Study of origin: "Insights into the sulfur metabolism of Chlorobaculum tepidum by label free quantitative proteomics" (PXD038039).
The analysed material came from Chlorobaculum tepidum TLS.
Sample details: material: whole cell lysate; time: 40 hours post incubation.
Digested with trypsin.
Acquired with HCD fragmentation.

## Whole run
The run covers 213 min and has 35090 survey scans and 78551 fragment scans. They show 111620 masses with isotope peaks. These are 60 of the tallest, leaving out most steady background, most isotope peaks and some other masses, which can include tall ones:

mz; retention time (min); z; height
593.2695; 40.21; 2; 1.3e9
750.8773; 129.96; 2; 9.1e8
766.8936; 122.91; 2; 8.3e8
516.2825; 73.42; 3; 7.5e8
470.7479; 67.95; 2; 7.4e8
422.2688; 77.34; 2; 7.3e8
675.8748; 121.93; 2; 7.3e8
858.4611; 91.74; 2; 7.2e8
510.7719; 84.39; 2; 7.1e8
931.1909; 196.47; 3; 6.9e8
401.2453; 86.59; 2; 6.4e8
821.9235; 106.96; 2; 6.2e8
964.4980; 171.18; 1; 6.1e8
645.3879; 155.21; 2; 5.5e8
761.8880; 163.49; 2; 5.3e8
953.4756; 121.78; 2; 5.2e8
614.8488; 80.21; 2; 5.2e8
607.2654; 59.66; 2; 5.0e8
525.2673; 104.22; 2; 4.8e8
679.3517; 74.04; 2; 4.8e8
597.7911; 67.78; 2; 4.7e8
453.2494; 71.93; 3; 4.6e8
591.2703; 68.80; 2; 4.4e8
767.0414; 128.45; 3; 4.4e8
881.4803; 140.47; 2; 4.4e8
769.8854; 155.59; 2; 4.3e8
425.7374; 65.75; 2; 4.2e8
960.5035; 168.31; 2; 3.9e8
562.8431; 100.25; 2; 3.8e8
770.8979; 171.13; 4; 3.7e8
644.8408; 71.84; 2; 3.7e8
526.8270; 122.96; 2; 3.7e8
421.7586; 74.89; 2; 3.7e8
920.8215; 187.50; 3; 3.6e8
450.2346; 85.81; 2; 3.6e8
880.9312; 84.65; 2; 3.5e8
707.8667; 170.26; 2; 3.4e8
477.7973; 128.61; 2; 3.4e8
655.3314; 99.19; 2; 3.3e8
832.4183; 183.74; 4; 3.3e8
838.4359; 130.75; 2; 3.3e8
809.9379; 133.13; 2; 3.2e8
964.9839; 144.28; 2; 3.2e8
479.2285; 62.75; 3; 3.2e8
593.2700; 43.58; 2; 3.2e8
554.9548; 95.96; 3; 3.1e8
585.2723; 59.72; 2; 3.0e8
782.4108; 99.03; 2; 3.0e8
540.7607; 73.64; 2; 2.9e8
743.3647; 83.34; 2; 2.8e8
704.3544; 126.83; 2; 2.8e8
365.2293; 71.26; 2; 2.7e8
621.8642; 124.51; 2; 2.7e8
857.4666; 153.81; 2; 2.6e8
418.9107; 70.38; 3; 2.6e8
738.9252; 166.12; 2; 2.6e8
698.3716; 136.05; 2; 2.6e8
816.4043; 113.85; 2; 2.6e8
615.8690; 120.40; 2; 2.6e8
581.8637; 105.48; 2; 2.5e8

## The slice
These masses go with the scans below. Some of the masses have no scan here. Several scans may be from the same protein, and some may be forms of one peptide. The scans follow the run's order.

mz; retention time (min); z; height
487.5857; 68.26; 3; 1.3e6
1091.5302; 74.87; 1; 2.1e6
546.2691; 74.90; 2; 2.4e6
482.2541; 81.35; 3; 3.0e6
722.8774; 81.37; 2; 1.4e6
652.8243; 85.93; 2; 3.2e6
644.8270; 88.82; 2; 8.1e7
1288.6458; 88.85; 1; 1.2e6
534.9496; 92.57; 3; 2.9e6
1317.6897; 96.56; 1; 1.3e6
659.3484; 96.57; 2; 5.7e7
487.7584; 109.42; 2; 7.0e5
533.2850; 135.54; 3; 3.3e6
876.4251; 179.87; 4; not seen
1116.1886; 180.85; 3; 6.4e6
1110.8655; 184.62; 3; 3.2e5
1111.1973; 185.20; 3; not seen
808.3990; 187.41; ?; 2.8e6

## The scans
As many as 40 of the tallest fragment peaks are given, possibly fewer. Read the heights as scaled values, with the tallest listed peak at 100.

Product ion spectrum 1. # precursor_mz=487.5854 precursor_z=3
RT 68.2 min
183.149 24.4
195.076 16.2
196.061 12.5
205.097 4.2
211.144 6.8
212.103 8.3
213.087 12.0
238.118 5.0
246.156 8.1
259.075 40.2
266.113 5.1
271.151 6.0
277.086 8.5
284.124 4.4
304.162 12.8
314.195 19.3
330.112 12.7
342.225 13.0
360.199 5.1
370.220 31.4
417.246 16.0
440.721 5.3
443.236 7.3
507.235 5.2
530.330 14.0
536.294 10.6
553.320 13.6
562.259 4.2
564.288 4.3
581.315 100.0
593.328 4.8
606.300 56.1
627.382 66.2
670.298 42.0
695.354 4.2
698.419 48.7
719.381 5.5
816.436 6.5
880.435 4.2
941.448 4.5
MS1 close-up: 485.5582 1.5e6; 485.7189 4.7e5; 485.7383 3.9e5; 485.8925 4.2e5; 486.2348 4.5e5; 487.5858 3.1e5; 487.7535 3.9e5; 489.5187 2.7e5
ID: RNVPNPIYM(+15.99)QGR [99%]
Source protein: Bacteriochlorophyll a protein (fmoA, Q46393)
Peaks accounted for: 183.149 (int. PI-CO); 211.144 (int. PI); 212.103 (int. PN); 271.151 (b2+); 342.225 (a3+); 360.199 (y3+); 370.220 (b3+); 440.721 (y7++); 443.236 (y4-CH4SO+); 507.235 (y4+); 553.320 (a5+); 564.288 (b5-NH3+); 581.315 (b5+); 606.300 (b10-H2O++); 670.298 (y5+); 719.381 (y6-CH4SO+); 816.436 (y7-CH4SO+); 880.435 (y7+)
Probable co-eluting peptide: EM(+15.99)APLIER (2+), giving 277.086 (b2+); 304.162 (y2+); 417.246 (y3+); 530.330 (y4+); 627.382 (y5+); 698.419 (y6+)

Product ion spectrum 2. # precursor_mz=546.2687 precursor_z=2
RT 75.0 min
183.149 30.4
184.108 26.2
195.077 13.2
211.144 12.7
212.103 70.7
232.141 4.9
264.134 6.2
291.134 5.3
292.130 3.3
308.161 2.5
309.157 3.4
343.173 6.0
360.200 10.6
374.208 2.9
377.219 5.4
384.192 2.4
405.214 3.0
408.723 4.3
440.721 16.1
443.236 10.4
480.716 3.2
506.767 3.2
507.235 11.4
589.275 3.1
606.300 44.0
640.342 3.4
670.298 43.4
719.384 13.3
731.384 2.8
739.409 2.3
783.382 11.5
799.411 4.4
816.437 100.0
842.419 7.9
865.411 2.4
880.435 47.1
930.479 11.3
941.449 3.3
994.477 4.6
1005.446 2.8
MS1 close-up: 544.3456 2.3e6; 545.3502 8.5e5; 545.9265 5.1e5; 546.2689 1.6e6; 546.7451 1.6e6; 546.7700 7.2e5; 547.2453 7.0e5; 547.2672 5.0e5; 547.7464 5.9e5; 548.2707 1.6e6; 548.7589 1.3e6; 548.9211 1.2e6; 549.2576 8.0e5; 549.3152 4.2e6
Relative to scan 1, this peptide measures about 369.21 Da lighter. Recurring here: that scan's y3+, y4+, y5+, y7+ and y7++. Moved by the same mass: scan 1's b5+ to 212.103 (b2+ here).
ID: PNPIYM(+15.99)QGR [99%]
Source protein: Bacteriochlorophyll a protein (fmoA, Q46393)
Peaks accounted for: 183.149 (int. PI-CO); 184.108 (a2+); 195.077 (b2-NH3+); 211.144 (int. PI); 212.103 (b2+); 232.141 (y2+); 292.130 (b3-NH3+); 309.157 (b3+); 343.173 (y3-NH3+); 360.200 (y3+); 374.208 (int. PIY); 405.214 (b4-NH3+); 408.723 (y7-CH4SO++); 440.721 (y7++); 443.236 (y4-CH4SO+); 507.235 (y4+); 606.300 (y5-CH4SO+); 670.298 (y5+); 719.384 (y6-CH4SO+); 783.382 (y6+); 816.437 (y7-CH4SO+); 880.435 (y7+); 930.479 (y8-CH4SO+); 994.477 (y8+)

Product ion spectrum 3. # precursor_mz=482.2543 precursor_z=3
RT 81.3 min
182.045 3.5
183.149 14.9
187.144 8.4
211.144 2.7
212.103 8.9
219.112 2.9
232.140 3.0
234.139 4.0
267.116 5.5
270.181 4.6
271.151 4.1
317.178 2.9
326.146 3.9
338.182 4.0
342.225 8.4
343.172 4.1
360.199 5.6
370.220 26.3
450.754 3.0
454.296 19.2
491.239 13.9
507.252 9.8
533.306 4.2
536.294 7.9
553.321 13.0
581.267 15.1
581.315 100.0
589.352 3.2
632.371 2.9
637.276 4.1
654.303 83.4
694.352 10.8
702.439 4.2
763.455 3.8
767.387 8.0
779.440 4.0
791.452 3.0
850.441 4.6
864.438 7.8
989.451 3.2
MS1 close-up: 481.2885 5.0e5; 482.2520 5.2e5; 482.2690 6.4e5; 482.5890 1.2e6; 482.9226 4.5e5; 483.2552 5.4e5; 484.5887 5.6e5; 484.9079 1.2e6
Compared with scan 1, this peptide measures about 15.99 Da lighter. Recurring here: that scan's b2+, b3+, b5+ and y3+. Shifted by that mass: that scan's y4+ to 491.239, y5+ to 654.303, y7+ to 864.438.
ID: RNVPNPIYMQGR [99%]
Source protein: Bacteriochlorophyll a protein (fmoA, Q46393)
Peaks accounted for: 183.149 (int. PI-CO); 211.144 (int. PI); 212.103 (int. PN); 232.140 (y2+); 234.139 (b4++); 271.151 (b2+); 342.225 (a3+); 343.172 (y3-NH3+); 360.199 (y3+); 370.220 (b3+); 491.239 (y4+); 553.321 (a5+); 581.315 (b5+); 637.276 (y5-NH3+); 654.303 (y5+); 763.455 (a7+); 767.387 (y6+); 791.452 (b7+); 864.438 (y7+)

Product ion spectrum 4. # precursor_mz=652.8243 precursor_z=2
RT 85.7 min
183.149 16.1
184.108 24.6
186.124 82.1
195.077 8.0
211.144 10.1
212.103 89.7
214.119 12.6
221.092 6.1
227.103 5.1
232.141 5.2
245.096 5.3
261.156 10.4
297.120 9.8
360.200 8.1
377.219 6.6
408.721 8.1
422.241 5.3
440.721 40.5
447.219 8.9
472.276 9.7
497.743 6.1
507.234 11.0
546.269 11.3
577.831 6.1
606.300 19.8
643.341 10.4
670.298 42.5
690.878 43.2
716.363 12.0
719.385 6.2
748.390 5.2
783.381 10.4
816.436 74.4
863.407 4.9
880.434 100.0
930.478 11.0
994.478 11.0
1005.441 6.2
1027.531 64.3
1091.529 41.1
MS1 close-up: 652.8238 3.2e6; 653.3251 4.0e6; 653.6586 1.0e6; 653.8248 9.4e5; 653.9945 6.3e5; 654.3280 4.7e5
Relative to scan 1, the neutral mass is about 156.10 Da lighter. The peaks in common include scan 1's y3+, y4+, y5+, y7+ and y7++. Moved by the same mass: that scan's b3+ to 214.119 (b2+ here).
ID: NVPNPIYM(+15.99)QGR [99%]
Source protein: Bacteriochlorophyll a protein (fmoA, Q46393)
Peaks accounted for: 183.149 (int. PI-CO); 184.108 (int. PN-CO); 186.124 (a2+); 211.144 (int. PI); 212.103 (int. PN); 214.119 (b2+); 232.141 (y2+); 360.200 (y3+); 408.721 (y7-CH4SO++); 422.241 (int. PNPI); 440.721 (y7++); 497.743 (y8++); 507.234 (y4+); 546.269 (y9++); 606.300 (y5-CH4SO+); 670.298 (y5+); 719.385 (y6-CH4SO+); 783.381 (y6+); 816.436 (y7-CH4SO+); 863.407 (y7-NH3+); 880.434 (y7+); 930.478 (y8-CH4SO+); 994.478 (y8+); 1027.531 (y9-CH4SO+); 1091.529 (y9+)

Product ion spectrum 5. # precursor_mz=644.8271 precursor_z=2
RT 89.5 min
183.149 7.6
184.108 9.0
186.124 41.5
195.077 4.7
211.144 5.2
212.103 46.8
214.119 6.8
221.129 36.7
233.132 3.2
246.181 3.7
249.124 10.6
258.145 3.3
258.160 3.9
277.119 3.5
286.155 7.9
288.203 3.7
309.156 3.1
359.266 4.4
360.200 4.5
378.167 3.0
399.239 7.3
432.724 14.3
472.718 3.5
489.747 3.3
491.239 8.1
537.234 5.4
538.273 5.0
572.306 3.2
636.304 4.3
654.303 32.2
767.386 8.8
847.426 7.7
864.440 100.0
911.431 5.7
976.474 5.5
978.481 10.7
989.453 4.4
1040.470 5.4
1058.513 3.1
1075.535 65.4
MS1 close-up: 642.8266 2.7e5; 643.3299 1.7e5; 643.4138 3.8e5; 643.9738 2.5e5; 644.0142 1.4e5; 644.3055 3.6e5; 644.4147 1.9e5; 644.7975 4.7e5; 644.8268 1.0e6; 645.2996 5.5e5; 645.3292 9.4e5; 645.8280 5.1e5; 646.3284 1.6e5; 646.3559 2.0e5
Relative to scan 4, this peptide measures about 15.99 Da lighter. Recurring here: that scan's b2+ and y3+. Moved by the same mass, divided by the ion's charge: scan 4's y4+ to 491.239, y5+ to 654.303, y6+ to 767.386, y7+ to 864.440, y7++ to 432.724.
ID: NVPNPIYMQGR [99%]
Source protein: Bacteriochlorophyll a protein (fmoA, Q46393)
Peaks accounted for: 183.149 (int. PI-CO); 184.108 (int. PN-CO); 186.124 (a2+); 211.144 (int. PI); 212.103 (int. PN); 214.119 (b2+); 309.156 (int. PNP); 360.200 (y3+); 432.724 (y7++); 489.747 (y8++); 491.239 (y4+); 538.273 (y9++); 654.303 (y5+); 767.386 (y6+); 864.440 (y7+); 978.481 (y8+); 1058.513 (y9-NH3+); 1075.535 (y9+)
Probable co-eluting peptide: TFEFQVM(+15.99)DQK (2+), giving 249.124 (b2+); 378.167 (b3+); 537.234 (y4+); 636.304 (y5+); 911.431 (y7+); 1040.470 (y8+)

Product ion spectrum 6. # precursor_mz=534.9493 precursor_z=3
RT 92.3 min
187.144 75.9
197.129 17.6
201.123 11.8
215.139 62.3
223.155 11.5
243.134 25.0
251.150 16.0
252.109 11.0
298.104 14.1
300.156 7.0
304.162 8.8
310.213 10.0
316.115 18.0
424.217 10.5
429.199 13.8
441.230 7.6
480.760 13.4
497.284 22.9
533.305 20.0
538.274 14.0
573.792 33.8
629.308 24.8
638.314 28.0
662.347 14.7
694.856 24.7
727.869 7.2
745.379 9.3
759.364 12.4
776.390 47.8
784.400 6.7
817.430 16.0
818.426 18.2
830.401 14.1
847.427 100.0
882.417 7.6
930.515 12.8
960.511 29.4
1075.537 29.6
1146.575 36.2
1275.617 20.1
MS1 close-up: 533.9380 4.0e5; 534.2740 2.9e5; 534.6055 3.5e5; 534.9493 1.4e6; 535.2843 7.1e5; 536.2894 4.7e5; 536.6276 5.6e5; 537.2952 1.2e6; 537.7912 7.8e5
ID: LTIEADIANETKER [99%]
Source protein: Bacteriochlorophyll a protein (fmoA, Q46393)
Peaks accounted for: 187.144 (a2+); 197.129 (b2-H2O+); 215.139 (b2+); 243.134 (int. IE); 298.104 (int. EAD-H2O); 300.156 (int. ADI); 304.162 (y2+); 310.213 (b3-H2O+); 316.115 (int. EAD); 424.217 (y7++); 429.199 (int. IEAD); 480.760 (y8++); 533.305 (y4+); 538.274 (y9++); 573.792 (y10++); 629.308 (y11-H2O++); 638.314 (y11++); 662.347 (y5+); 694.856 (y12++); 745.379 (y13++); 759.364 (y6-NH3+); 776.390 (y6+); 830.401 (y7-NH3+); 847.427 (y7+); 960.511 (y8+); 1075.537 (y9+); 1146.575 (y10+); 1275.617 (y11+)

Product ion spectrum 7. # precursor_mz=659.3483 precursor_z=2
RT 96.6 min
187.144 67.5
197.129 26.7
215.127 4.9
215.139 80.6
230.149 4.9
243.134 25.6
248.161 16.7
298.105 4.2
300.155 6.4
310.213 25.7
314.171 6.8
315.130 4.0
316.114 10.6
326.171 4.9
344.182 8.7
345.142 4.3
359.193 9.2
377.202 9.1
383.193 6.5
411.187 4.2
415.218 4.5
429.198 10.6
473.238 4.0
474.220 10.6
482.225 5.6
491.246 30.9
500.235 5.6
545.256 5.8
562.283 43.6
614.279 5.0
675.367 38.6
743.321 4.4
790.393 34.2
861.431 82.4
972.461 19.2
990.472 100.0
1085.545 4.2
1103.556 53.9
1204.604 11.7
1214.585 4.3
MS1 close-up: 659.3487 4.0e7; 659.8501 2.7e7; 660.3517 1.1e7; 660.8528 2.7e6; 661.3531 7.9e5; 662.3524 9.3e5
Compared with scan 6, this peptide measures about 285.14 Da lighter. The peaks in common include that scan's b2+. Shifted by that mass: that scan's y4+ to 248.161 (y2+ here), y5+ to 377.202 (y3+ here), y6+ to 491.246 (y4+ here), y7+ to 562.283 (y5+ here), y8+ to 675.367 (y6+ here).
ID: LTIEADIANETK [99%]
Source protein: Bacteriochlorophyll a protein (fmoA, Q46393)
Peaks accounted for: 187.144 (a2+); 197.129 (b2-H2O+); 215.139 (b2+); 230.149 (y2-H2O+); 243.134 (int. IE); 248.161 (y2+); 298.105 (int. EAD-H2O); 300.155 (int. ADI); 310.213 (b3-H2O+); 314.171 (int. IEA); 315.130 (int. ANE); 316.114 (int. EAD); 326.171 (int. TIE-H2O); 344.182 (int. TIE); 345.142 (int. NET); 359.193 (y3-H2O+); 377.202 (y3+); 415.218 (int. TIEA); 429.198 (int. IEAD); 473.238 (y4-H2O+); 474.220 (y4-NH3+); 491.246 (y4+); 545.256 (y5-NH3+); 562.283 (y5+); 675.367 (y6+); 790.393 (y7+); 861.431 (y8+); 972.461 (y9-H2O+); 990.472 (y9+); 1085.545 (y10-H2O+); 1103.556 (y10+); 1204.604 (y11+)

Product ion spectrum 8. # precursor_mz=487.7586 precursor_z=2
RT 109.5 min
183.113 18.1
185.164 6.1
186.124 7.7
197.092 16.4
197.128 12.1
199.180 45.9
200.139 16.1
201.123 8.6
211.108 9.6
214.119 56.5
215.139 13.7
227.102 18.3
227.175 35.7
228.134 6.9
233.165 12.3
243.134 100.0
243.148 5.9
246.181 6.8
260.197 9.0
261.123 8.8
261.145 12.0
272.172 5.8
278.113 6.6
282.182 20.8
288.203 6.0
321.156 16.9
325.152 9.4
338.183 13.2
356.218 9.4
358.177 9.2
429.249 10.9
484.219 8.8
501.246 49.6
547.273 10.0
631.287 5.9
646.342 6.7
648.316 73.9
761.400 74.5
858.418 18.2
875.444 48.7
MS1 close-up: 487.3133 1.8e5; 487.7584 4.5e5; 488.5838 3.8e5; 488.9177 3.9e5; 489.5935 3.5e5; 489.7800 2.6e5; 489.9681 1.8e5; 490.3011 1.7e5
ID: VNLFYYR [99%]
Source protein: Bacteriochlorophyll a protein (fmoA, Q46393)
Peaks accounted for: 186.124 (a2+); 197.092 (b2-NH3+); 200.139 (int. NL-CO); 214.119 (b2+); 228.134 (int. NL); 321.156 (y2-NH3+); 338.183 (y2+); 484.219 (y3-NH3+); 501.246 (y3+); 631.287 (y4-NH3+); 648.316 (y4+); 761.400 (y5+); 858.418 (y6-NH3+); 875.444 (y6+)

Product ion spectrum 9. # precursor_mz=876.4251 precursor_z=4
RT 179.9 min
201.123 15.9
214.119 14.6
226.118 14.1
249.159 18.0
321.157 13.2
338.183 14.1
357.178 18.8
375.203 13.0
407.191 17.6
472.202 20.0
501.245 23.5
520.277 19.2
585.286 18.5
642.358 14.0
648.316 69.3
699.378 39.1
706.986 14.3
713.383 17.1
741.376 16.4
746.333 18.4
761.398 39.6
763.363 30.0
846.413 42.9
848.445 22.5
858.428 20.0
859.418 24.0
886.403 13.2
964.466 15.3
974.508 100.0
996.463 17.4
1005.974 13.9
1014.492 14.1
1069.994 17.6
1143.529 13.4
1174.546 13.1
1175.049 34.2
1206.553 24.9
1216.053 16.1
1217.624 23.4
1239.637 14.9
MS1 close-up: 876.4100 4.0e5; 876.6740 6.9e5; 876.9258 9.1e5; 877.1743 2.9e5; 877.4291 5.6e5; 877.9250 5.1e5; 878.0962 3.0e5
Against scan 8, the neutral mass is about 2528.17 Da heavier. Shared peaks include that scan's y2+, y3+, y4+ and y5+.
ID: RISVGEGM(+15.99)VSVGDFSHTFSFEGSVVNLFYYR [90%]
Source protein: Bacteriochlorophyll a protein (fmoA, Q46393)
Peaks accounted for: 201.123 (int. IS); 214.119 (int. VN); 321.157 (y2-NH3+); 338.183 (y2+); 375.203 (int. NLF); 501.245 (y3+); 642.358 (b6+); 648.316 (y4+); 699.378 (b7+); 761.398 (y5+); 846.413 (b8+); 974.508 (y7+); 996.463 (b19-H2O++); 1069.994 (b20-H2O++); 1143.529 (b21++); 1206.553 (b23-H2O++); 1217.624 (y10+); 1239.637 (b13-CH4SO+)

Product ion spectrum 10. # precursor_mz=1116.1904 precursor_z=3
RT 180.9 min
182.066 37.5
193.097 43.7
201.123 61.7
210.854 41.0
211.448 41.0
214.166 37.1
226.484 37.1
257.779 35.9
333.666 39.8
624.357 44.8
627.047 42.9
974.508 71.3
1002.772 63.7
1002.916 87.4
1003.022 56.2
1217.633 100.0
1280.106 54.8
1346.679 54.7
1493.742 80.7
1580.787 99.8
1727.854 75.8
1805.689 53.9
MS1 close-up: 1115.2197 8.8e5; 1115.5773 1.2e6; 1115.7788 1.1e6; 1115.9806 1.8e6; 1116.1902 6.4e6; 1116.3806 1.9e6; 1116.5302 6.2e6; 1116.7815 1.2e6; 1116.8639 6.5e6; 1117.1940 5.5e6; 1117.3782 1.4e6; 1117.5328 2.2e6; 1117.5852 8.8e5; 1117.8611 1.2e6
ID: ISVGEGM(+15.99)VSVGDFSHTFSFEGSVVNLFYYR [60%]
Source protein: Bacteriochlorophyll a protein (fmoA, Q46393), if the peptide is right
Peaks accounted for: 201.123 (b2+); 974.508 (y7+); 1217.633 (y10+); 1346.679 (y11+); 1493.742 (y12+); 1580.787 (y13+); 1727.854 (y14+)

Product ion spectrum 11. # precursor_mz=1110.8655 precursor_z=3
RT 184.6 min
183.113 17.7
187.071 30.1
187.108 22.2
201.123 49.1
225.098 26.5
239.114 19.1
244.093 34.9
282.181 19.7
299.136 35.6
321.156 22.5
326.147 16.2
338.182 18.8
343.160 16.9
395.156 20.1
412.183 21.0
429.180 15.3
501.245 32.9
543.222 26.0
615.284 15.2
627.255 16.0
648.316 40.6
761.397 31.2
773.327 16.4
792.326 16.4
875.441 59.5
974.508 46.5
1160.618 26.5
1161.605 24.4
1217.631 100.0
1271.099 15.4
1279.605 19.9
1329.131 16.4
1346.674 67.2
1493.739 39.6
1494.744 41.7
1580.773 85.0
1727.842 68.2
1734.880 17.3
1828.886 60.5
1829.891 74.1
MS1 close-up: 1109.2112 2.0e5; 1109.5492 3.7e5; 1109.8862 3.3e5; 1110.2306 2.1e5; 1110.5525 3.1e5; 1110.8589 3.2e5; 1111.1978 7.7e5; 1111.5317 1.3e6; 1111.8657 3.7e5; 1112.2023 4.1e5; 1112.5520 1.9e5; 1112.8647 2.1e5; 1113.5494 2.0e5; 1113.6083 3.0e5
Compared with scan 8, this peptide measures about 2356.07 Da heavier. Recurring here: that scan's y2+, y3+, y4+, y5+ and y6+.
ID: ISVGEGMVSVGDFSHTFSFEGSVVNLFYYR [99%]
Source protein: Bacteriochlorophyll a protein (fmoA, Q46393)
Peaks accounted for: 183.113 (b2-H2O+); 187.071 (int. GE); 187.108 (int. SV); 201.123 (b2+); 225.098 (int. SH); 239.114 (int. HT); 244.093 (int. GEG); 282.181 (b3-H2O+); 321.156 (y2-NH3+); 326.147 (int. SHT); 338.182 (y2+); 343.160 (int. VGEG); 501.245 (y3+); 648.316 (y4+); 761.397 (y5+); 875.441 (y6+); 974.508 (y7+); 1160.618 (y9+); 1217.631 (y10+); 1271.099 (y22-NH3++); 1279.605 (y22++); 1329.131 (y23++); 1346.674 (y11+); 1493.739 (y12+); 1494.744 (y12+ iso1); 1580.773 (y13+); 1727.842 (y14+); 1828.886 (y15+); 1829.891 (y15+ iso1)

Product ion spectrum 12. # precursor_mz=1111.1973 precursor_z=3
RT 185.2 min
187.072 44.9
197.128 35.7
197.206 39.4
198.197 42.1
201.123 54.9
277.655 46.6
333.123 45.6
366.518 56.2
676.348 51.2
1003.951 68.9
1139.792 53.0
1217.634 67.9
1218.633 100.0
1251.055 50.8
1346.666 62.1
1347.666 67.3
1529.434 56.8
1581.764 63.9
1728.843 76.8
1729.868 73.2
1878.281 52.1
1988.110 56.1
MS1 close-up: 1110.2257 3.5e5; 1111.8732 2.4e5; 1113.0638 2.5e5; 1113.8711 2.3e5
Relative to scan 11, the neutral mass is about 1.00 Da heavier. Shared peaks include scan 11's b2+. Shifted by that mass: scan 11's y10+ to 1218.633, y11+ to 1347.666, y13+ to 1581.764, y14+ to 1728.843.
ID: ISVGEGMVSVGDFSHTFSFEGSVVN(+0.98)LFYYR [50%]
Source protein: Bacteriochlorophyll a protein (fmoA, Q46393), if the peptide is right
Peaks accounted for: 201.123 (b2+); 1218.633 (y10+); 1347.666 (y11+); 1581.764 (y13+); 1728.843 (y14+)

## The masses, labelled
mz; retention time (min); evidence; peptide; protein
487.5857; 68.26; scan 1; RNVPNPIYM(+15.99)QGR; fmoA
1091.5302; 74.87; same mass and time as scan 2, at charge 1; PNPIYM(+15.99)QGR; fmoA
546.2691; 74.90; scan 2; PNPIYM(+15.99)QGR; fmoA
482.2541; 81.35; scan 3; RNVPNPIYMQGR; fmoA
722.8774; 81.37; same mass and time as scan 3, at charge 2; RNVPNPIYMQGR; fmoA
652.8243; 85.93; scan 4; NVPNPIYM(+15.99)QGR; fmoA
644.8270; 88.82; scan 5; NVPNPIYMQGR; fmoA
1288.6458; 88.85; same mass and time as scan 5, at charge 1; NVPNPIYMQGR; fmoA
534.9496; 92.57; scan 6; LTIEADIANETKER; fmoA
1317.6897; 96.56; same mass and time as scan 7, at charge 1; LTIEADIANETK; fmoA
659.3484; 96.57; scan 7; LTIEADIANETK; fmoA
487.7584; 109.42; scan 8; VNLFYYR; fmoA
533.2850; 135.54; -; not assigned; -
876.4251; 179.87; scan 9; RISVGEGM(+15.99)VSVGDFSHTFSFEGSVVNLFYYR; fmoA
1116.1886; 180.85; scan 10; ISVGEGM(+15.99)VSVGDFSHTFSFEGSVVNLFYYR (uncertain); fmoA, if the peptide is right
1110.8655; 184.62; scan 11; ISVGEGMVSVGDFSHTFSFEGSVVNLFYYR; fmoA
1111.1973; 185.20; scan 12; ISVGEGMVSVGDFSHTFSFEGSVVN(+0.98)LFYYR (uncertain); fmoA, if the peptide is right
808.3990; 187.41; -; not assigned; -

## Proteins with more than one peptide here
- Scans 1, 2, 3, 4, 5, 6, 7, 8, 9 and 11: 8 peptides of Bacteriochlorophyll a protein (fmoA, Q46393). These scans cover residues 82-126 and 132-143 of its 366 residues. Scans 10 and 12 may belong here too.